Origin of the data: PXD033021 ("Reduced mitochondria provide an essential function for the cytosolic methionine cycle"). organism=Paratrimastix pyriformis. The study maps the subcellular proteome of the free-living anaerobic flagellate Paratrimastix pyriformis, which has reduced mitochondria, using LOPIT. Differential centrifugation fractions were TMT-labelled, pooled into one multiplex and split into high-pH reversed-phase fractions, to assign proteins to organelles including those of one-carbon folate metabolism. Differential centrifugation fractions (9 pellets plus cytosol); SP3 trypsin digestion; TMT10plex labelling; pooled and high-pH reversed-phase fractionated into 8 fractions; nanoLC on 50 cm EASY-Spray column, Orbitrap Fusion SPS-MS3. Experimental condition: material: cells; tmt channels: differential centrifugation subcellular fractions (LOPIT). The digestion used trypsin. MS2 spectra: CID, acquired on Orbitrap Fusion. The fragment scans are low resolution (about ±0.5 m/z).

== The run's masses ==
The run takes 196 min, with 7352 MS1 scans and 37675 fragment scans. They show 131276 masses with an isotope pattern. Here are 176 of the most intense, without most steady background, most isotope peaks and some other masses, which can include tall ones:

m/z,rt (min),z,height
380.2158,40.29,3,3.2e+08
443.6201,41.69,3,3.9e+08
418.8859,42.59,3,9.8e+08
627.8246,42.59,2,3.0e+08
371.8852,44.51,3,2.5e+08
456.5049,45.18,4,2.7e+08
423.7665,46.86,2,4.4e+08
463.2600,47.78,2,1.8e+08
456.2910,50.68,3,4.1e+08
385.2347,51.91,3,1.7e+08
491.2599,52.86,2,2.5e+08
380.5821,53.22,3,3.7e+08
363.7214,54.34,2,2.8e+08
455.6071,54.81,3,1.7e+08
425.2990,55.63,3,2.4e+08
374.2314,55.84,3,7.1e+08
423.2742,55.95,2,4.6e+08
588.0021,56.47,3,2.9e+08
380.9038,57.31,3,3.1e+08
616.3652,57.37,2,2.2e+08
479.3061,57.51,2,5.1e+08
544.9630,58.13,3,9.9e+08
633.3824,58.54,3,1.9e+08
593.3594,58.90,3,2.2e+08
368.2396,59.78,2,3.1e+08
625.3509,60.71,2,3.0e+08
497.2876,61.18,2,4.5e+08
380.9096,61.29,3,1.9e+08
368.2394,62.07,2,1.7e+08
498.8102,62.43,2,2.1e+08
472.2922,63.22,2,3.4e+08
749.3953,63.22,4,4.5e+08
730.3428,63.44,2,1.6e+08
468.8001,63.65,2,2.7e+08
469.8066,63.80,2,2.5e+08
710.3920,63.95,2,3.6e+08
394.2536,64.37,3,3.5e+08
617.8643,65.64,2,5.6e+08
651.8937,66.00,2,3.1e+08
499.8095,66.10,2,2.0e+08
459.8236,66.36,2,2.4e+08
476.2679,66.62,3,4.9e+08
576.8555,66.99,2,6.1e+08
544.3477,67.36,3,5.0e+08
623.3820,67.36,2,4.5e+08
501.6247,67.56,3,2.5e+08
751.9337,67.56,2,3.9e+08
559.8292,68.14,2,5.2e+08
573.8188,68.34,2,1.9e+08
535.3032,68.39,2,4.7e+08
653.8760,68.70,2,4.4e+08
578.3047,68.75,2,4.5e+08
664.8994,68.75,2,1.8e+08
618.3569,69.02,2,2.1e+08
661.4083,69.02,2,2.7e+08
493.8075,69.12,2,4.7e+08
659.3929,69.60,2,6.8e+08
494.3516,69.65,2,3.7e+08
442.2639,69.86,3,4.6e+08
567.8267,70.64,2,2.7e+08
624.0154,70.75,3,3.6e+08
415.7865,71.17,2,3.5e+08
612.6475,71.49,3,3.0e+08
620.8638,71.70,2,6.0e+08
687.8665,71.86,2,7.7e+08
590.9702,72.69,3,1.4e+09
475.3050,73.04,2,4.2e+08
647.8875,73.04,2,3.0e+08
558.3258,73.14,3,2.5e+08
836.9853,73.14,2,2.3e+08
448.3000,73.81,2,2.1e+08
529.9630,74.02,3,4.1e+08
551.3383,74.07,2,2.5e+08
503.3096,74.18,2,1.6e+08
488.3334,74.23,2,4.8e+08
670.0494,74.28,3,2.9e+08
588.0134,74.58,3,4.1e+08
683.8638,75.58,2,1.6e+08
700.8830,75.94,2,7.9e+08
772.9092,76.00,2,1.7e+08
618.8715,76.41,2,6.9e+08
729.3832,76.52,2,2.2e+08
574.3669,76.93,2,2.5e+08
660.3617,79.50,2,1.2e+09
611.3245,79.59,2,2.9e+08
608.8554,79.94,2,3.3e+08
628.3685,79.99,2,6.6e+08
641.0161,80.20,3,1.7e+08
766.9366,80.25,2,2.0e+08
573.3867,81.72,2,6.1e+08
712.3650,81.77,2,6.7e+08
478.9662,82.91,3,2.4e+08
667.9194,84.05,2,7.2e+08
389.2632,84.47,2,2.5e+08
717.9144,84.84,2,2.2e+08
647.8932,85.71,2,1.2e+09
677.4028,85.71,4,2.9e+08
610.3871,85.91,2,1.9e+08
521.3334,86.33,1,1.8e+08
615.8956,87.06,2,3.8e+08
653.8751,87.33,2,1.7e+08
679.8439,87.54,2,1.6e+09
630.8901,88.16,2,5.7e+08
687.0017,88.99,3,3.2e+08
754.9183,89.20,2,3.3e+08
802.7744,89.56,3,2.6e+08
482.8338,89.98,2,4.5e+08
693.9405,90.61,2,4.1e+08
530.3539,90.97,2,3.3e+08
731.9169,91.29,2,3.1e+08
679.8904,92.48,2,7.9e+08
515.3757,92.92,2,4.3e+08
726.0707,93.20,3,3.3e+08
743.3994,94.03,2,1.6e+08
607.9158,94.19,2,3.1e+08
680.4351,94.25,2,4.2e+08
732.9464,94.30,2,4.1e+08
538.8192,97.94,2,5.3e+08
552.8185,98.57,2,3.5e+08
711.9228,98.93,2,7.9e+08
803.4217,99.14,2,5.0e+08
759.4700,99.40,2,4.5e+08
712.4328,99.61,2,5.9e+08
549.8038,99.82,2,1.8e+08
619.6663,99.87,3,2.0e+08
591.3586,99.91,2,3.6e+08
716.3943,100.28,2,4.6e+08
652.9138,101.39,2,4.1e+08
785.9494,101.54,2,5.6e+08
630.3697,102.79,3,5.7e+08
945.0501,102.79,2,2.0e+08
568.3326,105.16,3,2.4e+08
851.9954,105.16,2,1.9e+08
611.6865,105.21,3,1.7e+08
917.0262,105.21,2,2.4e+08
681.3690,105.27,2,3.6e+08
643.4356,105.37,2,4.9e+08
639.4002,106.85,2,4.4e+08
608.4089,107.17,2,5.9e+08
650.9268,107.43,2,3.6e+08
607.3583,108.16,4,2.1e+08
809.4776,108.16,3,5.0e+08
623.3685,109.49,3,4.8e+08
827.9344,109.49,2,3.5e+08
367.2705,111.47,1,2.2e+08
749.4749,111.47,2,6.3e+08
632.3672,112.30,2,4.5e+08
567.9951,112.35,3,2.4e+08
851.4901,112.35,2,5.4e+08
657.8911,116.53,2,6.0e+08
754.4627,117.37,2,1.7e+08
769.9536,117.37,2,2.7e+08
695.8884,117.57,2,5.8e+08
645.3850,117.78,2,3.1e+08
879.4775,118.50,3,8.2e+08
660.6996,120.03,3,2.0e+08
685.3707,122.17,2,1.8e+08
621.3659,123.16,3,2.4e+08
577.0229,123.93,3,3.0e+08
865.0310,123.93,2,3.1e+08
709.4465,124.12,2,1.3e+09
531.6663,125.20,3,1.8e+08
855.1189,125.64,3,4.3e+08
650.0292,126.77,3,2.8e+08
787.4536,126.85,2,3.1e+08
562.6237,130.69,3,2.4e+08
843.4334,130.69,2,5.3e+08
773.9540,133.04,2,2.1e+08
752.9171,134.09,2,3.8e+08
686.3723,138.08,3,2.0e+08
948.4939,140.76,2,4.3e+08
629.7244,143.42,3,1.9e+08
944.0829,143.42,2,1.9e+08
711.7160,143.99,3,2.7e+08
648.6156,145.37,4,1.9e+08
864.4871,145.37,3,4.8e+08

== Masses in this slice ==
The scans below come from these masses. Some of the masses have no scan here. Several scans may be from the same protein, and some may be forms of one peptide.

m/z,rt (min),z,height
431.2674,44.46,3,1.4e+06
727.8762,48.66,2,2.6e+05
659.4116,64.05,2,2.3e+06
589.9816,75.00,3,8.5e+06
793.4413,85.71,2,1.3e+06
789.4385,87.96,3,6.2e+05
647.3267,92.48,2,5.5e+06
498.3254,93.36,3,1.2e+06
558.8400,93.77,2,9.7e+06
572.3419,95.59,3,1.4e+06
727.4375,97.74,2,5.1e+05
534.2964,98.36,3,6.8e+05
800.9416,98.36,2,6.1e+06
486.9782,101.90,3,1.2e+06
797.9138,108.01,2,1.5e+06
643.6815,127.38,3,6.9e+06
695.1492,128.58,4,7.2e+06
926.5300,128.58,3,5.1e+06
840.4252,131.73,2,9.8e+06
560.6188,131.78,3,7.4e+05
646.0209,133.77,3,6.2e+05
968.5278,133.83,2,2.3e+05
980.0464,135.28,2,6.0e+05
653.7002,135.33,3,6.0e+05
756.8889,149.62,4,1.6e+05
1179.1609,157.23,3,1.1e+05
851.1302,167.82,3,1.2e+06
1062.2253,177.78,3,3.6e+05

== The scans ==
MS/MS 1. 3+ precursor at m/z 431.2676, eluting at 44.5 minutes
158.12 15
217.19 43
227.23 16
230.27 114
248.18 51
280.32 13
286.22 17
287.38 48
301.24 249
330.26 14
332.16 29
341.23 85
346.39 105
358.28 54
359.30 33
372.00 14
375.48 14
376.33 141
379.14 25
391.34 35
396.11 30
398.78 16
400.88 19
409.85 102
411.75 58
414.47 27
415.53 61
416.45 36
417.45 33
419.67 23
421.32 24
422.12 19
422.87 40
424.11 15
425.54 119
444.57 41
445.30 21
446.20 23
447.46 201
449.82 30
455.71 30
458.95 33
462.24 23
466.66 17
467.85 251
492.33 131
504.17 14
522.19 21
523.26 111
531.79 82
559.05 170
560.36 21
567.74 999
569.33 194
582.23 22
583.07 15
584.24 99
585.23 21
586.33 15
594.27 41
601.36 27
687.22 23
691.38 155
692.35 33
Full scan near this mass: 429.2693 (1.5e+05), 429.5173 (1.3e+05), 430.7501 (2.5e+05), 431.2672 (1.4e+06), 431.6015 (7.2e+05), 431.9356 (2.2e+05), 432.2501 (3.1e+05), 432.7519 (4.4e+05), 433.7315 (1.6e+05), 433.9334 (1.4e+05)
Match: [+229.1629]-QSRPFAK[+229.1629]
Conf.: probable, 90%
Protein: C2 domain-containing protein (PAPYR_10211, A0ABQ8UBG2)
Matched peaks: 376.33 y(1)+ +K[+229.1629], 447.46 y(2)+ +A, 691.38 y(4)+ +PF, 346.39 y(4)++, 467.85 y(6)++ +SR, 445.30 b(2)+ +[+229.1629]-QS, 601.36 b(3)+ +R, 301.24 b(3)++, 584.24 b(3)-NH3+, 425.54 p-H2O+++, 585.23 b(3)-NH3+ isotope, 692.35 y(4)+ isotope

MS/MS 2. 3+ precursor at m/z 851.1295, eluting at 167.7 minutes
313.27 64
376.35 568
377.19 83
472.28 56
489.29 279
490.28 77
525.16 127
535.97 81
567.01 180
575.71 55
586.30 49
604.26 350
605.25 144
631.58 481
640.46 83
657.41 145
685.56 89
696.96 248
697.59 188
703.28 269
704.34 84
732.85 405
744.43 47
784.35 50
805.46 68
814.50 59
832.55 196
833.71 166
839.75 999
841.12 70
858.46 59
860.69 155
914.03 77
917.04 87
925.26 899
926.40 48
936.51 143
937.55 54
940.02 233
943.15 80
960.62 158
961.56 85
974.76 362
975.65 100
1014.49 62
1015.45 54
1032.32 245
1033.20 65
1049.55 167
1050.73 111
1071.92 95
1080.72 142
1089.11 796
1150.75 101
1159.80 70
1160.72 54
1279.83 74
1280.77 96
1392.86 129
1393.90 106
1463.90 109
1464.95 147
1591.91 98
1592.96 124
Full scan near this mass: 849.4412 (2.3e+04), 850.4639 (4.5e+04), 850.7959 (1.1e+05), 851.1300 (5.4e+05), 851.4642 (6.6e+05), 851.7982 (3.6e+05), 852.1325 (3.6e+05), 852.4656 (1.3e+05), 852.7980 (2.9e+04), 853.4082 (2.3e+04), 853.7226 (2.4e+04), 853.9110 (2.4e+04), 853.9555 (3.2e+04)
Match: [+229.1629]-FLDEAMLTELAQQEVDLK[+229.1629]
Conf.: confident, 99%
Protein: Small nuclear ribonucleoprotein component (PAPYR_3939, A0ABQ8UKZ9)
Matched peaks: 376.35 y(1)+ +K[+229.1629], 489.29 y(2)+ +L, 604.26 y(3)+ +D, 703.28 y(4)+ +V, 832.55 y(5)+ +E, 960.62 y(6)+ +Q, 1159.80 y(8)+ +AQ, 805.46 b(5)+, 936.51 b(6)+ +M, 1049.55 b(7)+ +L, 1150.75 b(8)+ +T, 1279.83 b(9)+ +E, 640.46 b(9)++, 1392.86 b(10)+ +L, 696.96 b(10)++, 1463.90 b(11)+ +A, 732.85 b(11)++, 1591.91 b(12)+ +Q, 860.69 b(13)++ +Q, 925.26 b(14)++ +E, 974.76 b(15)++ +V, 1032.32 b(16)++ +D, 586.30 y(3)-H2O+, 685.56 y(4)-H2O+, 814.50 y(5)-H2O+, 631.58 b(9)-H2O++, 704.34 y(4)+ isotope, 937.55 b(6)+ isotope, 961.56 y(6)+ isotope, 1050.73 b(7)+ isotope, 1160.72 y(8)+ isotope, 1393.90 b(10)+ isotope

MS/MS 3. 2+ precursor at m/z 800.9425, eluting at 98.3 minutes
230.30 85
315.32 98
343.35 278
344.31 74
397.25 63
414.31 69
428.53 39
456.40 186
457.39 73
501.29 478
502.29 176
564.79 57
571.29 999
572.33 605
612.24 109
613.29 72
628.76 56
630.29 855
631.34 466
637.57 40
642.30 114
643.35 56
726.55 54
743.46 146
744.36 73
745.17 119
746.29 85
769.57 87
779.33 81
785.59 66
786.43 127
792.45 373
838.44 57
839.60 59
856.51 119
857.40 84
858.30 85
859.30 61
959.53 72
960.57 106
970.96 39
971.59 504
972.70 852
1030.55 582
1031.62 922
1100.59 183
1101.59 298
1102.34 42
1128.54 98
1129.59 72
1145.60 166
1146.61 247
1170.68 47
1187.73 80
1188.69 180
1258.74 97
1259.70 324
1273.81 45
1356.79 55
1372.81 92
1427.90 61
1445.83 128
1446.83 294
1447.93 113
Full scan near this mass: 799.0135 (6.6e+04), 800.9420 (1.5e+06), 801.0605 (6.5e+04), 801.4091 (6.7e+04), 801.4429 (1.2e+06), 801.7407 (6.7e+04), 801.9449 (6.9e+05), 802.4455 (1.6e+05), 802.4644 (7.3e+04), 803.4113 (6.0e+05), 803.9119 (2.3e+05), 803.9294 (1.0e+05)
Match: [+229.1629]-LIDATIDESPAAR
Conf.: confident, 99%
Protein: Small nuclear ribonucleoprotein component (PAPYR_3939, A0ABQ8UKZ9)
Matched peaks: 414.31 y(4)+, 501.29 y(5)+ +S, 630.29 y(6)+ +E, 858.30 y(8)+ +ID, 959.53 y(9)+ +T, 1030.55 y(10)+ +A, 1145.60 y(11)+ +D, 1258.74 y(12)+ +I, 343.35 b(1)+ +[+229.1629]-L, 456.40 b(2)+ +I, 571.29 b(3)+ +D, 642.30 b(4)+ +A, 743.46 b(5)+ +T, 856.51 b(6)+ +I, 971.59 b(7)+ +D, 1100.59 b(8)+ +E, 1187.73 b(9)+ +S, 397.25 y(4)-NH3+, 612.24 y(6)-H2O+, 1128.54 y(11)-NH3+, 838.44 b(6)-H2O+, 315.32 a(1)+, 457.39 b(2)+ isotope, 502.29 y(5)+ isotope, 631.34 y(6)+ isotope, 643.35 b(4)+ isotope, 744.36 b(5)+ isotope, 857.40 b(6)+ isotope, 1129.59 y(11)-NH3+ isotope

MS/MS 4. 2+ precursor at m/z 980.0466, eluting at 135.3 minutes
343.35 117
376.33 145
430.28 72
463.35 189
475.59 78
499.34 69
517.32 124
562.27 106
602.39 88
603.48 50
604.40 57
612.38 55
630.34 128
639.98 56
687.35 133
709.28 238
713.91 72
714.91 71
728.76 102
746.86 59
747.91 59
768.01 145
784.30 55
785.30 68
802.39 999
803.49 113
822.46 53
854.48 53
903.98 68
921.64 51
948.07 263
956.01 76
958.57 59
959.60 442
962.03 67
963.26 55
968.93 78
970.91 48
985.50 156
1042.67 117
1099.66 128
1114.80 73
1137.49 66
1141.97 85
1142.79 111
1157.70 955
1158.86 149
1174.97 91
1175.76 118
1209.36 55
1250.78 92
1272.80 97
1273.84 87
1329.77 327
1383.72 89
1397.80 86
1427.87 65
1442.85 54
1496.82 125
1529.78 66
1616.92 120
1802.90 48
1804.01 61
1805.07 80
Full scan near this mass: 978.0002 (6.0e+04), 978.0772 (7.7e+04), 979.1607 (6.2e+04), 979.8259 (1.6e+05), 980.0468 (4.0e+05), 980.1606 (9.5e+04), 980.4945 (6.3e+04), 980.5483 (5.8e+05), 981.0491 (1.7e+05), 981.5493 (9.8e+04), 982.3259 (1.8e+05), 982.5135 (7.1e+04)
Match: [+229.1629]-LSSIGN[+0.9840]GDYLFVSK[+229.1629]
Conf.: confident, 99%
Protein: Uncharacterized protein (PAPYR_5712, A0ABQ8UGY1)
Matched peaks: 376.33 y(1)+ +K[+229.1629], 463.35 y(2)+ +S, 562.27 y(3)+ +V, 709.28 y(4)+ +F, 822.46 y(5)+ +L, 985.50 y(6)+ +Y, 1157.70 y(8)+ +GD, 1272.80 y(9)+ +N[+0.9840], 1329.77 y(10)+ +G, 1442.85 y(11)+ +I, 1529.78 y(12)+ +S, 1616.92 y(13)+ +S, 343.35 b(1)+ +[+229.1629]-L, 430.28 b(2)+ +S, 517.32 b(3)+ +S, 630.34 b(4)+ +I, 687.35 b(5)+ +G, 802.39 b(6)+ +N[+0.9840], 1137.49 b(9)+ +GDY, 1250.78 b(10)+ +L, 1397.80 b(11)+ +F, 1496.82 b(12)+ +V, 499.34 b(3)-H2O+, 612.38 b(4)-H2O+, 784.30 b(6)-H2O+, 785.30 b(6)-NH3+, 602.39 a(4)+, 803.49 b(6)+ isotope, 1158.86 y(8)+ isotope, 1273.84 y(9)+ isotope

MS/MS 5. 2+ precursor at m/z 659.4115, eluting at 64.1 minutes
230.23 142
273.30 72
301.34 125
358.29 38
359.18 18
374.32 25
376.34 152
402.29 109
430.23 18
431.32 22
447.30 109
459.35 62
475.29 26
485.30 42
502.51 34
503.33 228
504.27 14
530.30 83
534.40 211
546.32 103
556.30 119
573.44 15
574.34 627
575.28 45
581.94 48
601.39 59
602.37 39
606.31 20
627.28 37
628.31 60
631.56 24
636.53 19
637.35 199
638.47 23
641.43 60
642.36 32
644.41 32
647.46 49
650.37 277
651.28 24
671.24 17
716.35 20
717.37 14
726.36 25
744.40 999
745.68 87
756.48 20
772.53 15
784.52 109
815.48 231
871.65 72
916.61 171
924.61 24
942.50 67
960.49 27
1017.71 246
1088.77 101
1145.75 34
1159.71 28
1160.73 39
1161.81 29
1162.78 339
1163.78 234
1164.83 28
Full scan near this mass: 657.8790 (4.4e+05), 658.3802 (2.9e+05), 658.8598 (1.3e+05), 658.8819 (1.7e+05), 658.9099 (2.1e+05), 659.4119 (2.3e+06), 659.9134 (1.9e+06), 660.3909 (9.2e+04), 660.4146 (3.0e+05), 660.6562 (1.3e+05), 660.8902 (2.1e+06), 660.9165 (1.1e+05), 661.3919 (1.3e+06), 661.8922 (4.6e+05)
Match: [+229.1629]-ATTAPISAK[+229.1629]
Conf.: confident, 99%
Protein: Small nuclear ribonucleoprotein component (PAPYR_3939, A0ABQ8UKZ9)
Matched peaks: 376.34 y(1)+ +K[+229.1629], 447.30 y(2)+ +A, 534.40 y(3)+ +S, 647.46 y(4)+ +I, 744.40 y(5)+ +P, 815.48 y(6)+ +A, 916.61 y(7)+ +T, 1017.71 y(8)+ +T, 301.34 b(1)+ +[+229.1629]-A, 402.29 b(2)+ +T, 503.33 b(3)+ +T, 574.34 b(4)+ +A, 784.52 b(6)+ +PI, 871.65 b(7)+ +S, 942.50 b(8)+ +A, 358.29 y(1)-H2O+, 485.30 b(3)-H2O+, 556.30 b(4)-H2O+, 924.61 b(8)-H2O+, 273.30 a(1)+, 374.32 a(2)+, 475.29 a(3)+, 756.48 a(6)+, 650.37 p-H2O++, 504.27 b(3)+ isotope, 575.28 b(4)+ isotope

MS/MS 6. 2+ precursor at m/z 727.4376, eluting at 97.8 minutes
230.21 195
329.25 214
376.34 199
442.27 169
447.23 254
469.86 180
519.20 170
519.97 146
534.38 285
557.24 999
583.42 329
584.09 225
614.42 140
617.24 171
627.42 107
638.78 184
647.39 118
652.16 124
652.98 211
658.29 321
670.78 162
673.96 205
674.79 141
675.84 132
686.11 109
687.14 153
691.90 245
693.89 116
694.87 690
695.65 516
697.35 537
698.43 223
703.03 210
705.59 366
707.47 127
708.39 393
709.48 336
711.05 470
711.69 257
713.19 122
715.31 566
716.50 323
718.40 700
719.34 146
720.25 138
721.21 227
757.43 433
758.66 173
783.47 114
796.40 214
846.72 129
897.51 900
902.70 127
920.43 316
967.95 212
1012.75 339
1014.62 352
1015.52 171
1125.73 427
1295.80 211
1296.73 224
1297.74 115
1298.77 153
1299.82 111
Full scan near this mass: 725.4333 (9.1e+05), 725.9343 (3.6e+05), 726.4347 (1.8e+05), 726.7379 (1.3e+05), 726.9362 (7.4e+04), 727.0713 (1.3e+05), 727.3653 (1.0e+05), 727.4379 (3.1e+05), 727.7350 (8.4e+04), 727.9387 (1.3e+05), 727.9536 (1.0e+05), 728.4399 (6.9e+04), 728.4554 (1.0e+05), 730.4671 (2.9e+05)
Match: [+229.1629]-VLDTVYSAK[+229.1629]
Conf.: confident, 99%
Protein: Stress protein (PAPYR_864, A0ABQ8UZP3)
Matched peaks: 376.34 y(1)+ +K[+229.1629], 447.23 y(2)+ +A, 534.38 y(3)+ +S, 697.35 y(4)+ +Y, 796.40 y(5)+ +V, 897.51 y(6)+ +T, 1012.75 y(7)+ +D, 1125.73 y(8)+ +L, 329.25 b(1)+ +[+229.1629]-V, 442.27 b(2)+ +L, 557.24 b(3)+ +D, 658.29 b(4)+ +T, 757.43 b(5)+ +V, 920.43 b(6)+ +Y, 718.40 p-H2O++, 698.43 y(4)+ isotope

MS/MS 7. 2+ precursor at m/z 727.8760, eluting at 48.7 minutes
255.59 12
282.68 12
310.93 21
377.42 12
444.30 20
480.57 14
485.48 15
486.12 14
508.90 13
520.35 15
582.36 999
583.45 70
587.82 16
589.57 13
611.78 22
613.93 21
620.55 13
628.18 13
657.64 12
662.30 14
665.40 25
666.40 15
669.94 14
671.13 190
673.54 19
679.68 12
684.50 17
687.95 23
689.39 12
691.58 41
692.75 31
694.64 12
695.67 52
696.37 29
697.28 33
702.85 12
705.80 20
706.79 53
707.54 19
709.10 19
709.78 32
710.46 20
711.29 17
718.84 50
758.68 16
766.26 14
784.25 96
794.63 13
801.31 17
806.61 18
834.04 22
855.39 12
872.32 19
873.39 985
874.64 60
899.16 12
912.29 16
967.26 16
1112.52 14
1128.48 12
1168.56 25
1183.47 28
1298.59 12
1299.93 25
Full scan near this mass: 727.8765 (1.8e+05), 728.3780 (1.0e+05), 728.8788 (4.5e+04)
Match: [+229.1629]-GPATDSDPAAAPR
Conf.: confident, 99%
Protein: FYVE-type domain-containing protein (PAPYR_13164, A0ABQ8U293)
Matched peaks: 582.36 y(6)+, 697.28 y(7)+ +D, 784.25 y(8)+ +S, 1168.56 y(12)+, 671.13 b(5)+, 873.39 b(7)+ +SD, 1183.47 b(11)+, 718.84 p-H2O++, 583.45 y(6)+ isotope

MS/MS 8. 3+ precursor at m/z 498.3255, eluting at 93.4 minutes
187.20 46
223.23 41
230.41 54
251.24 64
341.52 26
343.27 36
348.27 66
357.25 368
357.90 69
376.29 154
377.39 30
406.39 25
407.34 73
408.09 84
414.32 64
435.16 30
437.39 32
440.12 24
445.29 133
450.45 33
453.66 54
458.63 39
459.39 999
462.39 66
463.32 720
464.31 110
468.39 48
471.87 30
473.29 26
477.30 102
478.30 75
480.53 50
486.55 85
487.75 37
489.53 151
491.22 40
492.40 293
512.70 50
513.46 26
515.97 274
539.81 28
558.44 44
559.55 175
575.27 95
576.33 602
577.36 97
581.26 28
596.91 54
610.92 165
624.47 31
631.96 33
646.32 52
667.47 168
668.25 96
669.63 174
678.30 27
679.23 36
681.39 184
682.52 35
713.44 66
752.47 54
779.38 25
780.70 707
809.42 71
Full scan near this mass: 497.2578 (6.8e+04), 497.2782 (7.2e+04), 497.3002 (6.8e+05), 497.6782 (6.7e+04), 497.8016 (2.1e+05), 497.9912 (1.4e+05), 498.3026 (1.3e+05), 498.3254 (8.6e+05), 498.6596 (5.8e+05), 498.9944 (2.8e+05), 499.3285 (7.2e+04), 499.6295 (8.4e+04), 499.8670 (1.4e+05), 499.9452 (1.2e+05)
Match: [+229.1629]-LAPLGVHLSK[+229.1629]
Conf.: confident, 99%
Protein: Small nuclear ribonucleoprotein component (PAPYR_3939, A0ABQ8UKZ9)
Matched peaks: 376.29 y(1)+ +K[+229.1629], 463.32 y(2)+ +S, 576.33 y(3)+ +L, 713.44 y(4)+ +H, 357.25 y(4)++, 343.27 b(1)+ +[+229.1629]-L, 414.32 b(2)+ +A, 624.47 b(4)+ +PL, 681.39 b(5)+ +G, 780.70 b(6)+ +V, 459.39 b(7)++ +H, 515.97 b(8)++ +L, 559.55 b(9)++ +S, 445.29 y(2)-H2O+, 558.44 y(3)-H2O+, 377.39 y(1)+ isotope, 464.31 y(2)+ isotope, 577.36 y(3)+ isotope, 682.52 b(5)+ isotope

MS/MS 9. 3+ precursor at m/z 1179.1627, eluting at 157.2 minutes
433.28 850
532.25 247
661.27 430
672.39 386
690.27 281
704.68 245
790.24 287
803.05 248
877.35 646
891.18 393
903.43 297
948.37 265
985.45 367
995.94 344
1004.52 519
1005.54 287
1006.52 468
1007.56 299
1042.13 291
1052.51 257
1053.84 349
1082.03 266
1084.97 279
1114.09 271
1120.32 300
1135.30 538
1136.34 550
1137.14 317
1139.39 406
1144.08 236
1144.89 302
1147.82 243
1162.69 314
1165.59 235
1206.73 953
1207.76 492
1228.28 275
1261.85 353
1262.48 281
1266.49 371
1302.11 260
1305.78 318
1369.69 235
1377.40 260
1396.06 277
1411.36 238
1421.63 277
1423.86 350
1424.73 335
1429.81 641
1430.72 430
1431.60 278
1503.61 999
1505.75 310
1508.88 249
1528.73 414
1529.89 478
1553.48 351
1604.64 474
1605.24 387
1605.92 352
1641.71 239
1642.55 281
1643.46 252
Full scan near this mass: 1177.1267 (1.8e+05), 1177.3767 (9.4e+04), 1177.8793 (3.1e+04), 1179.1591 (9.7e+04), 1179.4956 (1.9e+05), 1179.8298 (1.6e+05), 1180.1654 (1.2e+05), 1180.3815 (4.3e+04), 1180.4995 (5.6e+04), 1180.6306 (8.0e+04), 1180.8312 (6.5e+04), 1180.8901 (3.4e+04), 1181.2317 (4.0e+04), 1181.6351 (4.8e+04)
Match: [+42.0106]-ATNPTYDEFGQYVLDDDEDVAEESEEVEER
Conf.: confident, 99%
Protein: Small nuclear ribonucleoprotein component (PAPYR_3939, A0ABQ8UKZ9)
Matched peaks: 433.28 y(3)+ +EER, 532.25 y(4)+ +V, 661.27 y(5)+ +E, 790.24 y(6)+ +E, 877.35 y(7)+ +S, 1006.52 y(8)+ +E, 1206.73 y(10)+ +AE, 1305.78 y(11)+ +V, 948.37 y(16)++, 1004.52 y(17)++ +L, 1053.84 y(18)++ +V, 1228.28 y(21)++ +GQY, 1423.86 y(24)++ +DEF, 1604.64 y(27)++ +PTY, 690.27 b(6)+, 1266.49 b(11)+, 1528.73 b(13)+ +YV, 1641.71 b(14)+ +L, 1165.59 b(20)++, 672.39 b(6)-H2O+, 1135.30 y(9)+ or y(19)++, 1007.56 y(8)+ isotope, 1207.76 y(10)+ isotope, 1529.89 b(13)+ isotope, 1642.55 b(14)+ isotope

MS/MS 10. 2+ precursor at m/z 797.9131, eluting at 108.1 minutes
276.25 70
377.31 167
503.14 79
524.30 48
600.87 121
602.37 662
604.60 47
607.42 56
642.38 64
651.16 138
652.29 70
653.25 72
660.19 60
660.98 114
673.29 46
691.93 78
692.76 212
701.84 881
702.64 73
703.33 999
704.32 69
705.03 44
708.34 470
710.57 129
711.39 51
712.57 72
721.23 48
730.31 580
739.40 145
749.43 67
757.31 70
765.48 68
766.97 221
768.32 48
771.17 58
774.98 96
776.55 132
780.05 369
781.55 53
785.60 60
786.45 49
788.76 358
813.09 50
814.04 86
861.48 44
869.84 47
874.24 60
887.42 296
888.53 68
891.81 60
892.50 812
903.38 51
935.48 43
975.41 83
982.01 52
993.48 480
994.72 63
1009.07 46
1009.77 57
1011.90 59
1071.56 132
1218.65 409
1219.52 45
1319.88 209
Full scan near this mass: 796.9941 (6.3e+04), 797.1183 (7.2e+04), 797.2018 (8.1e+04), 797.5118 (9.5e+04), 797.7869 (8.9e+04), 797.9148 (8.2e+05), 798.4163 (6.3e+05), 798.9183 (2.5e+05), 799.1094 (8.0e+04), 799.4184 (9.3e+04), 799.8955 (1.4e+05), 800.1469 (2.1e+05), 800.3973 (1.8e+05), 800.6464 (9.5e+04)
Match: [+229.1629]-GSEVTPSPSFTTGV
Conf.: confident, 99%
Protein: Uncharacterized protein (PAPYR_10355, A0ABQ8UAC9)
Matched peaks: 276.25 y(3)+ +TGV, 377.31 y(4)+ +T, 524.30 y(5)+ +F, 708.34 y(7)+ +PS, 892.50 y(9)+ +PS, 993.48 y(10)+ +T, 503.14 b(3)+ +[+229.1629]-GSE, 602.37 b(4)+ +V, 703.33 b(5)+ +T, 887.42 b(7)+ +PS, 1071.56 b(9)+ +PS, 1218.65 b(10)+ +F, 1319.88 b(11)+ +T, 975.41 y(10)-H2O+, 788.76 p-H2O++, 704.32 b(5)+ isotope, 888.53 b(7)+ isotope, 1219.52 b(10)+ isotope

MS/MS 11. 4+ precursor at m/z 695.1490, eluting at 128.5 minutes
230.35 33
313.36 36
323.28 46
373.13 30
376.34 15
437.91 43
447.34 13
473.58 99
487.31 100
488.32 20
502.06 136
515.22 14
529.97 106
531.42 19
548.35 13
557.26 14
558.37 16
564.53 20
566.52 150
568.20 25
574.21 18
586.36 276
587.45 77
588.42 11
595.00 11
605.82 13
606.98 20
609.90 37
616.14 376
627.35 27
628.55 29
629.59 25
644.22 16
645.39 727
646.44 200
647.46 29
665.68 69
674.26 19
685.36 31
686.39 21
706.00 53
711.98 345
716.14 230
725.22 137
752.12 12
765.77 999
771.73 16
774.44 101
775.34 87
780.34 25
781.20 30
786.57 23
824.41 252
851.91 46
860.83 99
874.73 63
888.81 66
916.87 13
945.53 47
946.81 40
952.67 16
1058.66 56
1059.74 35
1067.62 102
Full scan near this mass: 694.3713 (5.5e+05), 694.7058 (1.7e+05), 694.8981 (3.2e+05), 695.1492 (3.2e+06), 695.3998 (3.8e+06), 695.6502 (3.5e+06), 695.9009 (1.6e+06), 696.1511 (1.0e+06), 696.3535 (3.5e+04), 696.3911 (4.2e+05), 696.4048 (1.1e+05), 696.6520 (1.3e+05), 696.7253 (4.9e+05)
Match: [+229.1629]-VSDPFVALC[+57.0215]ETVVEK[+229.1629]PTAK[+229.1629]
Conf.: confident, 99%
Protein: Small nuclear ribonucleoprotein component (PAPYR_3939, A0ABQ8UKZ9)
Matched peaks: 447.34 y(2)+ +AK[+229.1629], 645.39 y(4)+ +PT, 323.28 y(4)++, 502.06 y(5)++ +K[+229.1629], 566.52 y(6)++ +E, 616.14 y(7)++ +V, 716.14 y(9)++ +TV, 860.83 y(11)++ +C[+57.0215]E, 945.53 b(7)+, 1058.66 b(8)+ +L, 529.97 b(8)++, 609.90 b(9)++ +C[+57.0215], 725.22 b(11)++ +ET, 774.44 b(12)++ +V, 824.41 b(13)++ +V, 627.35 y(4)-H2O+, 765.77 b(12)-H2O++, 646.44 y(4)+ isotope, 1059.74 b(8)+ isotope

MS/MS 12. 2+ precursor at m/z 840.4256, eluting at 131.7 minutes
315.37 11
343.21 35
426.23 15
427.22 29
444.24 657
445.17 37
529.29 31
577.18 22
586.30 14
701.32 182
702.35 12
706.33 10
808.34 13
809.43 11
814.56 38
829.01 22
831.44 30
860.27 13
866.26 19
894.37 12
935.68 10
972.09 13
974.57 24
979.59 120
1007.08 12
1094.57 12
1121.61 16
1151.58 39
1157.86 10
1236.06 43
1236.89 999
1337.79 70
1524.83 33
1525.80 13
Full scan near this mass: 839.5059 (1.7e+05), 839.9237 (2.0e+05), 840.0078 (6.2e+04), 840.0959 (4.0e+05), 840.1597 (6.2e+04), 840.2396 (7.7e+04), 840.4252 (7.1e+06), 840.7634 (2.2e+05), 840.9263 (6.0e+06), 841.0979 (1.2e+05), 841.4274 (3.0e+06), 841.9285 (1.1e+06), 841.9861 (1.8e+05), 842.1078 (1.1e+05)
Match: [+229.1629]-LWGDIC[+57.0215]FDPATR
Conf.: confident, 99%
Protein: Small nuclear ribonucleoprotein component (PAPYR_3939, A0ABQ8UKZ9)
Matched peaks: 444.24 y(4)+, 979.59 y(8)+, 1151.58 y(10)+ +GD, 1337.79 y(11)+ +W, 343.21 b(1)+ +[+229.1629]-L, 529.29 b(2)+ +W, 701.32 b(4)+ +GD, 814.56 b(5)+ +I, 974.57 b(6)+ +C[+57.0215], 1121.61 b(7)+ +F, 1236.89 b(8)+ +D, 427.22 y(4)-NH3+, 831.44 p-H2O++, 445.17 y(4)+ isotope, 702.35 b(4)+ isotope

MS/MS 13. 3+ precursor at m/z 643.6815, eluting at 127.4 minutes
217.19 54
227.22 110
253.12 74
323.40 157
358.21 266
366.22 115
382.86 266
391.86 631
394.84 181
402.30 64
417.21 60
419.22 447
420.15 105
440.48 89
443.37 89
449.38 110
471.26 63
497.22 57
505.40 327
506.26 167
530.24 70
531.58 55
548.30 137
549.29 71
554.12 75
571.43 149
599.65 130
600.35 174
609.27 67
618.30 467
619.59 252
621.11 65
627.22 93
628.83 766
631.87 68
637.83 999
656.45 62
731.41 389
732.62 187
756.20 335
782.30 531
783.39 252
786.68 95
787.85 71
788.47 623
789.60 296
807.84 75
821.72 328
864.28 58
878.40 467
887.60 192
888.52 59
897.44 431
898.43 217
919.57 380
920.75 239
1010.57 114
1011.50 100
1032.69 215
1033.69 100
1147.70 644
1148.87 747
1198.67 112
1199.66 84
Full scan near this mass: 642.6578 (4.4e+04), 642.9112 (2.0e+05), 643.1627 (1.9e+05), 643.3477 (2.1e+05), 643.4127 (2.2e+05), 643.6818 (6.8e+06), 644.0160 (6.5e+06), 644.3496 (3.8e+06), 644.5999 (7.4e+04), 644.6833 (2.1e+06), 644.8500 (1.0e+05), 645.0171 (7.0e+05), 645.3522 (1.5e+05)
Match: [+229.1629]-QFLIGMLDHPEMIR
Conf.: confident, 99%
Protein: Small nuclear ribonucleoprotein component (PAPYR_3939, A0ABQ8UKZ9)
Matched peaks: 419.22 y(3)+ +MIR, 548.30 y(4)+ +E, 323.40 y(5)++ +P, 782.30 y(6)+ +H, 391.86 y(6)++, 897.44 y(7)+ +D, 449.38 y(7)++, 1010.57 y(8)+ +L, 571.43 y(9)++ +M, 1198.67 y(10)+ +G, 599.65 y(10)++, 656.45 y(11)++ +I, 786.68 y(13)++ +FL, 358.21 b(1)+ +[+229.1629]-Q, 505.40 b(2)+ +F, 618.30 b(3)+ +L, 731.41 b(4)+ +I, 366.22 b(4)++, 788.47 b(5)+ +G, 919.57 b(6)+ +M, 1032.69 b(7)+ +L, 1147.70 b(8)+ +D, 756.20 b(11)++ +HPE, 821.72 b(12)++ +M, 878.40 b(13)++ +I, 402.30 y(3)-NH3+, 530.24 y(4)-H2O+, 627.22 y(5)-H2O+, 637.83 p-H2O+++, 420.15 y(3)+ isotope, 783.39 y(6)+ isotope, 789.60 b(5)+ isotope, 898.43 y(7)+ isotope, 920.75 b(6)+ isotope, 1033.69 b(7)+ isotope, 1199.66 y(10)+ isotope

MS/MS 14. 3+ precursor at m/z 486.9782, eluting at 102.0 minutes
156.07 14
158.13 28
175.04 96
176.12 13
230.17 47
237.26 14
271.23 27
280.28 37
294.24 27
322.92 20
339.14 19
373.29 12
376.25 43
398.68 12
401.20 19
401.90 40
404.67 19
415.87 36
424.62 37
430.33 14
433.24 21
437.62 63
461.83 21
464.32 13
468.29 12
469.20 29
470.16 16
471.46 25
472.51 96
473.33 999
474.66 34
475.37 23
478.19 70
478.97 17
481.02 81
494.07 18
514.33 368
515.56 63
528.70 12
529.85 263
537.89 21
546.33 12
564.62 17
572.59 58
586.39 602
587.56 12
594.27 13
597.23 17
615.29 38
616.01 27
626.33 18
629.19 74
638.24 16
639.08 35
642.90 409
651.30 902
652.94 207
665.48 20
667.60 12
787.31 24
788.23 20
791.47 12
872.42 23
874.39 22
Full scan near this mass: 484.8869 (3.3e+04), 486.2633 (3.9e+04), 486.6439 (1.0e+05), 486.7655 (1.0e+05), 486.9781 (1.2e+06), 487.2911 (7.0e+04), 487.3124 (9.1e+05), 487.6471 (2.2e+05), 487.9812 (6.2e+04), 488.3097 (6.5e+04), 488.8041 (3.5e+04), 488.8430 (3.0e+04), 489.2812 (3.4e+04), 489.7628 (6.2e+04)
Match: [+229.1629]-K[+229.1629]GWDILLR
Conf.: confident, 99%
Protein: Glycosyltransferase (PAPYR_9906, A0ABQ8UEB7)
Matched peaks: 175.04 y(1)+ +R, 514.33 y(4)+ +ILL, 872.42 y(7)+ +GWD, 294.24 b(1)++ +[+229.1629]-K[+229.1629], 415.87 b(3)++ +GW, 473.33 b(4)++ +D, 529.85 b(5)++ +I, 586.39 b(6)++ +L, 642.90 b(7)++ +L, 158.13 y(1)-NH3+, 481.02 p-H2O+++

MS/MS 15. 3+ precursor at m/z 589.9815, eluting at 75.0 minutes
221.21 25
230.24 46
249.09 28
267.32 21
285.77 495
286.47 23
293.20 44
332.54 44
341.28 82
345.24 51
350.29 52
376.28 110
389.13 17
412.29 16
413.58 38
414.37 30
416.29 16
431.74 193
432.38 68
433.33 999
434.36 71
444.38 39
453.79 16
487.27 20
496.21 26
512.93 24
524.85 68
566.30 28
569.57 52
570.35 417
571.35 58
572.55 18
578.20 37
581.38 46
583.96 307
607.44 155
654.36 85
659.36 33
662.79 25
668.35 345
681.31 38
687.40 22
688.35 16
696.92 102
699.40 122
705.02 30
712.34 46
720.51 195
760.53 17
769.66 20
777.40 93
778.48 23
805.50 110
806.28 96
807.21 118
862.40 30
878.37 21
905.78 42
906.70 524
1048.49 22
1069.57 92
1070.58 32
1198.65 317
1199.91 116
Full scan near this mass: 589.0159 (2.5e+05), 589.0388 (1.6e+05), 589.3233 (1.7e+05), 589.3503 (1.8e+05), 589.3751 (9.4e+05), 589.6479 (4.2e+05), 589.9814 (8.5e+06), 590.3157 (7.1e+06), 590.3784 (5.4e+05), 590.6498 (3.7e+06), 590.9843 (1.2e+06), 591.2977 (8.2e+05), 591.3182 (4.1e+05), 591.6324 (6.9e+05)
Match: [+229.1629]-DVYIGEYEHGK[+229.1629]
Conf.: confident, 99%
Protein: Radial spoke head 1 (PAPYR_1318, A0ABQ8UUT9)
Matched peaks: 376.28 y(1)+ +K[+229.1629], 433.33 y(2)+ +G, 570.35 y(3)+ +H, 285.77 y(3)++, 699.40 y(4)+ +E, 862.40 y(5)+ +Y, 431.74 y(5)++, 496.21 y(6)++ +E, 1048.49 y(7)+ +G, 524.85 y(7)++, 581.38 y(8)++ +I, 662.79 y(9)++ +Y, 712.34 y(10)++ +V, 345.24 b(1)+ +[+229.1629]-D, 444.38 b(2)+ +V, 607.44 b(3)+ +Y, 720.51 b(4)+ +I, 777.40 b(5)+ +G, 906.70 b(6)+ +E, 1069.57 b(7)+ +Y, 1198.65 b(8)+ +E, 668.35 b(9)++ +H, 696.92 b(10)++ +G, 659.36 b(9)-H2O++, 583.96 p-H2O+++, 434.36 y(2)+ isotope, 571.35 y(3)+ isotope, 778.48 b(5)+ isotope, 1070.58 b(7)+ isotope

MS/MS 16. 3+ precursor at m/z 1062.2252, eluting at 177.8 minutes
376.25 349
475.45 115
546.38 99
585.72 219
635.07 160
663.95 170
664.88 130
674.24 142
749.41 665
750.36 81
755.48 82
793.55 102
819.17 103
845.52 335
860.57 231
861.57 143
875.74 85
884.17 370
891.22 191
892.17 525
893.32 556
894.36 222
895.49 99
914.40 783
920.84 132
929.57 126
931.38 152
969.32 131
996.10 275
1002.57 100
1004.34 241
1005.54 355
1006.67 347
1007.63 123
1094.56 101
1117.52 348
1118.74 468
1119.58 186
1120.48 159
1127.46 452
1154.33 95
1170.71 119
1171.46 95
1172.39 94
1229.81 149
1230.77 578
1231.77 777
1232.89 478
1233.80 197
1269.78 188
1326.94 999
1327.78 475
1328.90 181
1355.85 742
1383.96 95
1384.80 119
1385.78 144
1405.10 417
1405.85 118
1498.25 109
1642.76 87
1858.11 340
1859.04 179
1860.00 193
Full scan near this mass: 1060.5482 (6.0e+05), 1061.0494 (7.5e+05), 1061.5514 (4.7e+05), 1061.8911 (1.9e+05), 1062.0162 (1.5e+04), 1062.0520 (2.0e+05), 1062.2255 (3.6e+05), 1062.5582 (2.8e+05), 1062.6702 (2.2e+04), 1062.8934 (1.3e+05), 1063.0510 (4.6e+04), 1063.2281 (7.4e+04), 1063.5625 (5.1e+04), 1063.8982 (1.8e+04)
Match: [+229.1629]-WAADGDPLDVDLSC[+57.0215]IPLNAAWQAVK[+229.1629] at M+1
Conf.: probable, 85%
Close rivals: [+229.1629]-WAADGDPLDVDLSC[+57.0215]IPLN[+0.9840]AAWQAVK[+229.1629] (unlikely, 10%)
Either deamidation, or the instrument picked a heavier isotope.
Protein: Stress protein (PAPYR_864, A0ABQ8UZP3)
Matched peaks (first sequence): 376.25 y(1)+ +K[+229.1629], 475.45 y(2)+ +V, 546.38 y(3)+ +A, 860.57 y(5)+ +WQ, 1002.57 y(7)+ +AA, 1229.81 y(9)+ +LN, 1326.94 y(10)+ +P, 663.95 y(10)++, 845.52 b(6)+, 1170.71 b(9)+ +PLD, 1269.78 b(10)+ +V, 749.41 b(12)++ +DL, 1858.11 b(15)+ +SC[+57.0215]I, 929.57 b(15)++, 1127.46 b(19)++, 1405.10 b(24)++, 920.84 b(15)-H2O++, 969.32 b(16)-H2O++, 1384.80 b(11)+ or y(24)++, 861.57 y(5)+ isotope, 1327.78 y(10)+ isotope, 1859.04 b(15)+ isotope

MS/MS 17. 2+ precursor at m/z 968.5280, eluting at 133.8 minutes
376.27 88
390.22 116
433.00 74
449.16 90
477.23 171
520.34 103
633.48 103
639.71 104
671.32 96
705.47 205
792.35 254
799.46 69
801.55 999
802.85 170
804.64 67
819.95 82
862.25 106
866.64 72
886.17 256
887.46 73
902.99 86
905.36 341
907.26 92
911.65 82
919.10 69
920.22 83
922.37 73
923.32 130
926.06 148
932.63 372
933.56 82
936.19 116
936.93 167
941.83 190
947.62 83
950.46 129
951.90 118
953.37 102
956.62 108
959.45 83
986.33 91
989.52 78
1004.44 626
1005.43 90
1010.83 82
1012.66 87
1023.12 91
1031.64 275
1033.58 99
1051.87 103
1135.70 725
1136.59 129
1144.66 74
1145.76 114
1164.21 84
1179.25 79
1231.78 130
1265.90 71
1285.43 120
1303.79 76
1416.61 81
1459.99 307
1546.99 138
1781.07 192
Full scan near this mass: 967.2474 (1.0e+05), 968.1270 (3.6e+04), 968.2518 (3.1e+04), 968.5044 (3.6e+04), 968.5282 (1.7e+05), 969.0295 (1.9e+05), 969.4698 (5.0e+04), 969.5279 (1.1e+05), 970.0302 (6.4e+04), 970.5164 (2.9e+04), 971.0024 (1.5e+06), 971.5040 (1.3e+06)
Match: [+229.1629]-C[+57.0215]SPMSLVMPALSGK[+229.1629]
Conf.: confident, 99%
Protein: Small nuclear ribonucleoprotein component (PAPYR_3939, A0ABQ8UKZ9)
Matched peaks: 376.27 y(1)+ +K[+229.1629], 520.34 y(3)+ +SG, 633.48 y(4)+ +L, 801.55 y(6)+ +PA, 932.63 y(7)+ +M, 1031.64 y(8)+ +V, 1144.66 y(9)+ +L, 1231.78 y(10)+ +S, 1459.99 y(12)+ +PM, 1546.99 y(13)+ +S, 390.22 b(1)+ +[+229.1629]-C[+57.0215], 477.23 b(2)+ +S, 705.47 b(4)+ +PM, 792.35 b(5)+ +S, 905.36 b(6)+ +L, 1004.44 b(7)+ +V, 1135.70 b(8)+ +M, 1303.79 b(10)+ +PA, 887.46 b(6)-H2O+, 449.16 a(2)+, 959.45 p-H2O++, 933.56 y(7)+ isotope, 1005.43 b(7)+ isotope, 1136.59 b(8)+ isotope

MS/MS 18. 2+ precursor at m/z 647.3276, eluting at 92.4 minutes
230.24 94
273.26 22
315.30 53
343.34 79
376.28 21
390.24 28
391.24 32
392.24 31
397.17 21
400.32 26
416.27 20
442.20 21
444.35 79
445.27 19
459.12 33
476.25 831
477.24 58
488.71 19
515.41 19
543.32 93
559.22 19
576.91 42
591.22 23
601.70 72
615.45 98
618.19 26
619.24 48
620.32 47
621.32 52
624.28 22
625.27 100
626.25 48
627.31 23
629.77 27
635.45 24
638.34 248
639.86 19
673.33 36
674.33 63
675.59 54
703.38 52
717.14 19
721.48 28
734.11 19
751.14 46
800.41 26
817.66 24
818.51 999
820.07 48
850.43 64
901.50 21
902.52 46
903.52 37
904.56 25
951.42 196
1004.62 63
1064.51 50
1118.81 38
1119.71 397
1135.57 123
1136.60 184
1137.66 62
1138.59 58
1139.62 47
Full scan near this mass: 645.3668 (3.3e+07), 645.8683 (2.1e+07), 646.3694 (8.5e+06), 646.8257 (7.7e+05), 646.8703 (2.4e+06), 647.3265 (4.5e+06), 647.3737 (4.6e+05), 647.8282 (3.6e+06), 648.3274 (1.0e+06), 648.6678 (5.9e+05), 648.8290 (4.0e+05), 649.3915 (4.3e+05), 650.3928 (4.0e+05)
Match: [+229.1629]-LTVC[+57.0215]DWDR
Conf.: confident, 99%
Protein: C2 domain-containing protein (PAPYR_10211, A0ABQ8UBG2)
Matched peaks: 476.25 y(3)+ +WDR, 591.22 y(4)+ +D, 376.28 y(5)++ +C[+57.0215], 850.43 y(6)+ +V, 951.42 y(7)+ +T, 343.34 b(1)+ +[+229.1629]-L, 444.35 b(2)+ +T, 543.32 b(3)+ +V, 703.38 b(4)+ +C[+57.0215], 818.51 b(5)+ +D, 1004.62 b(6)+ +W, 1119.71 b(7)+ +D, 273.26 y(2)-NH3+, 800.41 b(5)-H2O+, 315.30 a(1)+, 515.41 a(3)+, 638.34 p-H2O++, 445.27 b(2)+ isotope, 477.24 y(3)+ isotope

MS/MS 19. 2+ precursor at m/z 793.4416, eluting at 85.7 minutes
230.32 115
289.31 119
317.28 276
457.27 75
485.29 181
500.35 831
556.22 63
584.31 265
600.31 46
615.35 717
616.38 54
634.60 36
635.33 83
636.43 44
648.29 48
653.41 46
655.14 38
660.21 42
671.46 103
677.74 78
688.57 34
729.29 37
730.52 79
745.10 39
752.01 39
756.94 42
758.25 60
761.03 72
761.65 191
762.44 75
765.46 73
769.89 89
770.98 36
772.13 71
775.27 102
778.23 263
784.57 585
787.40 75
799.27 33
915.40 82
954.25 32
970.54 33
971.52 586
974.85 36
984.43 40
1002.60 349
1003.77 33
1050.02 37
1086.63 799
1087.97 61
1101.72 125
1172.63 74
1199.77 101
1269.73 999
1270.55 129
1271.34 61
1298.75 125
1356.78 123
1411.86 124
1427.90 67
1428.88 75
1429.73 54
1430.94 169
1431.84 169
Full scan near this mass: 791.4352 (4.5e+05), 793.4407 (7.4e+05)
Match: [+229.1629]-SPAVSQGDDLVLR
Conf.: confident, 99%
Protein: G-patch domain-containing protein (PAPYR_344, A0ABQ8UZT8)
Matched peaks: 500.35 y(4)+, 615.35 y(5)+ +D, 730.52 y(6)+ +D, 787.40 y(7)+ +G, 915.40 y(8)+ +Q, 1002.60 y(9)+ +S, 1101.72 y(10)+ +V, 1172.63 y(11)+ +A, 1269.73 y(12)+ +P, 635.33 y(12)++, 317.28 b(1)+ +[+229.1629]-S, 485.29 b(3)+ +PA, 584.31 b(4)+ +V, 671.46 b(5)+ +S, 971.52 b(8)+ +QGD, 1086.63 b(9)+ +D, 1199.77 b(10)+ +L, 1298.75 b(11)+ +V, 1411.86 b(12)+ +L, 653.41 b(5)-H2O+, 289.31 a(1)+, 457.27 a(3)+, 784.57 p-H2O++, 616.38 y(5)+ isotope, 1003.77 y(9)+ isotope, 1270.55 y(12)+ isotope

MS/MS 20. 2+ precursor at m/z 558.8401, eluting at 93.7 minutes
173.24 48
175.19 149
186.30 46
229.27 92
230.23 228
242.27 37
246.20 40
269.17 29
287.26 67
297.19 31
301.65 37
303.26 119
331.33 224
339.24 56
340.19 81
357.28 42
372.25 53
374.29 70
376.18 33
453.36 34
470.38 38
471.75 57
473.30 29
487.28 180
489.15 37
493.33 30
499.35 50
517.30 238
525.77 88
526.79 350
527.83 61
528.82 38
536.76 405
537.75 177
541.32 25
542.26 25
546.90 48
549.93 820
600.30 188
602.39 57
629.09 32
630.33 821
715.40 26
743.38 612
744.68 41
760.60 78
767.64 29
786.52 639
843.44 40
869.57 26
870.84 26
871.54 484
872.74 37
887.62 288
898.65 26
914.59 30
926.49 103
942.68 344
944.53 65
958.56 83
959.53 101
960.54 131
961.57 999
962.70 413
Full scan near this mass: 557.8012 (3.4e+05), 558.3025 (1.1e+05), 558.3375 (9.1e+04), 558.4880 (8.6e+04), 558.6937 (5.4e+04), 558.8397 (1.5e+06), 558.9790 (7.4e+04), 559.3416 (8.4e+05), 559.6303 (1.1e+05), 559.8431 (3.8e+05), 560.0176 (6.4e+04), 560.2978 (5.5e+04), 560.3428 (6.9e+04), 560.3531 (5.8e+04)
Match: [+229.1629]-TWLLQAR
Conf.: confident, 99%
Protein: Small nuclear ribonucleoprotein component (PAPYR_3939, A0ABQ8UKZ9)
Matched peaks: 175.19 y(1)+ +R, 246.20 y(2)+ +A, 374.29 y(3)+ +Q, 487.28 y(4)+ +L, 600.30 y(5)+ +L, 786.52 y(6)+ +W, 331.33 b(1)+ +[+229.1629]-T, 517.30 b(2)+ +W, 630.33 b(3)+ +L, 743.38 b(4)+ +L, 871.54 b(5)+ +Q, 942.68 b(6)+ +A, 229.27 y(2)-NH3+, 357.28 y(3)-NH3+, 470.38 y(4)-NH3+, 499.35 b(2)-H2O+, 303.26 a(1)+, 602.39 a(3)+, 914.59 a(6)+, 549.93 p-H2O++, 872.74 b(5)+ isotope

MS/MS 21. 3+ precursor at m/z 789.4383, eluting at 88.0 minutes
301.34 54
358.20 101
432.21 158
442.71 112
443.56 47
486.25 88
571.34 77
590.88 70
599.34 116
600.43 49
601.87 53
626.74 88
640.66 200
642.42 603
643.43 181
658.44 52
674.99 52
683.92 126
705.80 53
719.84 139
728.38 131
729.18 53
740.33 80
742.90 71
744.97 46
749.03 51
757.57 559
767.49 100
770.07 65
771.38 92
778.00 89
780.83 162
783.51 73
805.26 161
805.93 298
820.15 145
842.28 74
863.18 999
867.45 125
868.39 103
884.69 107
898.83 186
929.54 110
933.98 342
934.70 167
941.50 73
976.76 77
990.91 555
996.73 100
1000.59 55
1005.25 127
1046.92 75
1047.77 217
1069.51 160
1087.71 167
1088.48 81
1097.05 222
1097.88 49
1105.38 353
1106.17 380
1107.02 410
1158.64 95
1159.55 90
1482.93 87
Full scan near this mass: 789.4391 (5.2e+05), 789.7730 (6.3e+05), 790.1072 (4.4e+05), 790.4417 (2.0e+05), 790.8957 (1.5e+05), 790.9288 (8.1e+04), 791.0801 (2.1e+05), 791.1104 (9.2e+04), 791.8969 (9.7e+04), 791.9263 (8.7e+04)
Match: [+229.1629]-QQIERPQVASAGDDAALLVR
Conf.: confident, 99%
Protein: DNA polymerase delta small subunit (PAPYR_3995, A0ABQ8UT57)
Matched peaks: 642.42 y(6)+, 757.57 y(7)+ +D, 929.54 y(9)+ +GD, 1000.59 y(10)+ +A, 1087.71 y(11)+ +S, 1158.64 y(12)+ +A, 1482.93 y(15)+ +PQV, 820.15 y(16)++ +R, 941.50 y(18)++ +IE, 1005.25 y(19)++ +Q, 358.20 b(1)+ +[+229.1629]-Q, 486.25 b(2)+ +Q, 599.34 b(3)+ +I, 728.38 b(4)+ +E, 442.71 b(5)++ +R, 640.66 b(9)++, 683.92 b(10)++ +S, 719.84 b(11)++ +A, 863.18 b(14)++ +GDD, 898.83 b(15)++ +A, 933.98 b(16)++ +A, 990.91 b(17)++ +L, 1046.92 b(18)++ +L, 1097.05 b(19)++ +V, 867.45 b(5)-NH3+, 674.99 b(10)-H2O++, 884.69 y(17)++ or b(5)+, 783.51 p-H2O+++, 600.43 b(3)+ isotope, 643.43 y(6)+ isotope

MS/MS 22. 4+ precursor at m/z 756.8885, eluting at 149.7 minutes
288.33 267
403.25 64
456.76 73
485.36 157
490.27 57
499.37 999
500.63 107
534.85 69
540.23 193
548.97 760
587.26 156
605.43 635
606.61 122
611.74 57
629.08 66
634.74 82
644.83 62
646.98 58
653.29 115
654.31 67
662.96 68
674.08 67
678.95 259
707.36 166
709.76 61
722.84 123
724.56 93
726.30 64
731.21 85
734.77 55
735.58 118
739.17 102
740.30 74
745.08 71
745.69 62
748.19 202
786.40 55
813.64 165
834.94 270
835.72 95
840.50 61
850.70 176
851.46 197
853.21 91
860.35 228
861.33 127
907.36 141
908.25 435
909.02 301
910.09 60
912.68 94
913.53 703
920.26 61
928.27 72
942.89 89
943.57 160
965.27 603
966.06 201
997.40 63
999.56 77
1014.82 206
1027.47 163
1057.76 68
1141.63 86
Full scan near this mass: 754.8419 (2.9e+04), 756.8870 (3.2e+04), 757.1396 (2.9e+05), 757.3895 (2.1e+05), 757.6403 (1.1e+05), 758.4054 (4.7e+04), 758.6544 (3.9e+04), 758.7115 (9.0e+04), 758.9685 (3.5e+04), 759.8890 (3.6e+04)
Match: [+229.1629]-VEESGEHVIFGTGELALDC[+57.0215]VLHDLR
Conf.: confident, 99%
Protein: Small nuclear ribonucleoprotein component (PAPYR_3939, A0ABQ8UKZ9)
Matched peaks: 403.25 y(3)+ +DLR, 540.23 y(4)+ +H, 653.29 y(5)+ +L, 456.76 y(7)++ +C[+57.0215]V, 1027.47 y(8)+ +D, 662.96 y(11)++ +LAL, 485.36 y(12)+++ +E, 834.94 y(15)++ +GTG, 908.25 y(16)++ +F, 965.27 y(17)++ +I, 1014.82 y(18)++ +V, 813.64 y(22)+++, 587.26 b(3)+ +[+229.1629]-VEE, 731.21 b(5)+ +SG, 860.35 b(6)+ +E, 997.40 b(7)+ +H, 499.37 b(7)++, 548.97 b(8)++ +V, 605.43 b(9)++ +I, 678.95 b(10)++ +F, 707.36 b(11)++ +G, 786.40 b(13)++ +TG, 942.89 b(16)++ +ELA, 999.56 b(17)++ +L, 913.53 b(23)+++, 861.33 b(6)+ isotope

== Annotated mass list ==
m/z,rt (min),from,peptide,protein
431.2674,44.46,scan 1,[+229.1629]-QSRPFAK[+229.1629],C2 domain-containing protein (A0ABQ8UBG2)
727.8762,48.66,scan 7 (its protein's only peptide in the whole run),[+229.1629]-GPATDSDPAAAPR,FYVE-type domain-containing protein (A0ABQ8U293) (rests on one peptide)
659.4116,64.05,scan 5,[+229.1629]-ATTAPISAK[+229.1629],Small nuclear ribonucleoprotein component (A0ABQ8UKZ9)
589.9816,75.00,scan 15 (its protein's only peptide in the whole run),[+229.1629]-DVYIGEYEHGK[+229.1629],Radial spoke head 1 (A0ABQ8UUT9) (rests on one peptide)
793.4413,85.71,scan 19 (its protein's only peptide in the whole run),[+229.1629]-SPAVSQGDDLVLR,G-patch domain-containing protein (A0ABQ8UZT8) (rests on one peptide)
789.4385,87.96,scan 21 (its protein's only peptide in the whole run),[+229.1629]-QQIERPQVASAGDDAALLVR,DNA polymerase delta small subunit (A0ABQ8UT57) (rests on one peptide)
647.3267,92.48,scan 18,[+229.1629]-LTVC[+57.0215]DWDR,C2 domain-containing protein (A0ABQ8UBG2)
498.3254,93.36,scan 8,[+229.1629]-LAPLGVHLSK[+229.1629],Small nuclear ribonucleoprotein component (A0ABQ8UKZ9)
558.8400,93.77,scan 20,[+229.1629]-TWLLQAR,Small nuclear ribonucleoprotein component (A0ABQ8UKZ9)
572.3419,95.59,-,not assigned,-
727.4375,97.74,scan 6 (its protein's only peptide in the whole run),[+229.1629]-VLDTVYSAK[+229.1629],Stress protein (A0ABQ8UZP3) (rests on one peptide)
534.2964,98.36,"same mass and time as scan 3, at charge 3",[+229.1629]-LIDATIDESPAAR,Small nuclear ribonucleoprotein component (A0ABQ8UKZ9)
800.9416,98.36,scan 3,[+229.1629]-LIDATIDESPAAR,Small nuclear ribonucleoprotein component (A0ABQ8UKZ9)
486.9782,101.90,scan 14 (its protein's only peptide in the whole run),[+229.1629]-K[+229.1629]GWDILLR,Glycosyltransferase (A0ABQ8UEB7) (rests on one peptide)
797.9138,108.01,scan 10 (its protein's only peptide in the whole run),[+229.1629]-GSEVTPSPSFTTGV,Uncharacterized protein (A0ABQ8UAC9) (rests on one peptide)
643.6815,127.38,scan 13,[+229.1629]-QFLIGMLDHPEMIR,Small nuclear ribonucleoprotein component (A0ABQ8UKZ9)
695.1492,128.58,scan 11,[+229.1629]-VSDPFVALC[+57.0215]ETVVEK[+229.1629]PTAK[+229.1629],Small nuclear ribonucleoprotein component (A0ABQ8UKZ9)
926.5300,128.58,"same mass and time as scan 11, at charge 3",[+229.1629]-VSDPFVALC[+57.0215]ETVVEK[+229.1629]PTAK[+229.1629],Small nuclear ribonucleoprotein component (A0ABQ8UKZ9)
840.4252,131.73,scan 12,[+229.1629]-LWGDIC[+57.0215]FDPATR,Small nuclear ribonucleoprotein component (A0ABQ8UKZ9)
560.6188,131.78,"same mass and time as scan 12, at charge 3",[+229.1629]-LWGDIC[+57.0215]FDPATR,Small nuclear ribonucleoprotein component (A0ABQ8UKZ9)
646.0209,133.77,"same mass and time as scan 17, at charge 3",[+229.1629]-C[+57.0215]SPMSLVMPALSGK[+229.1629],Small nuclear ribonucleoprotein component (A0ABQ8UKZ9)
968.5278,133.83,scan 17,[+229.1629]-C[+57.0215]SPMSLVMPALSGK[+229.1629],Small nuclear ribonucleoprotein component (A0ABQ8UKZ9)
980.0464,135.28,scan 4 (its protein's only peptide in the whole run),[+229.1629]-LSSIGN[+0.9840]GDYLFVSK[+229.1629],Uncharacterized protein (A0ABQ8UGY1) (rests on one peptide)
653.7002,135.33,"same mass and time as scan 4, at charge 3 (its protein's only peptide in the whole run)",[+229.1629]-LSSIGN[+0.9840]GDYLFVSK[+229.1629],Uncharacterized protein (A0ABQ8UGY1) (rests on one peptide)
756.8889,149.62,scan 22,[+229.1629]-VEESGEHVIFGTGELALDC[+57.0215]VLHDLR,Small nuclear ribonucleoprotein component (A0ABQ8UKZ9)
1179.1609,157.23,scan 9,[+42.0106]-ATNPTYDEFGQYVLDDDEDVAEESEEVEER,Small nuclear ribonucleoprotein component (A0ABQ8UKZ9)
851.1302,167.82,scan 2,[+229.1629]-FLDEAMLTELAQQEVDLK[+229.1629],Small nuclear ribonucleoprotein component (A0ABQ8UKZ9)
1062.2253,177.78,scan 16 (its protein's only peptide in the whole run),[+229.1629]-WAADGDPLDVDLSC[+57.0215]IPLNAAWQAVK[+229.1629] at M+1,Stress protein (A0ABQ8UZP3) (rests on one peptide)

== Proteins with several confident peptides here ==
- Scans 1 and 18: 2 peptides of C2 domain-containing protein (PAPYR_10211, A0ABQ8UBG2). These scans cover residues 82-89 and 171-177 of its 244 residues.
- Scans 2, 3, 5, 8, 9, 11, 12, 13, 17, 20 and 22: 11 peptides of Small nuclear ribonucleoprotein component (PAPYR_3939, A0ABQ8UKZ9). These scans cover residues 2-31, 121-129, 146-159, 207-220, 385-396, 440-449, 575-581, 668-692, 702-720, 814-826 and 975-992 of its 995 residues.
- Scans 6 and 16: 2 peptides of Stress protein (PAPYR_864, A0ABQ8UZP3). These scans cover residues 56-64 and 303-327 of its 568 residues.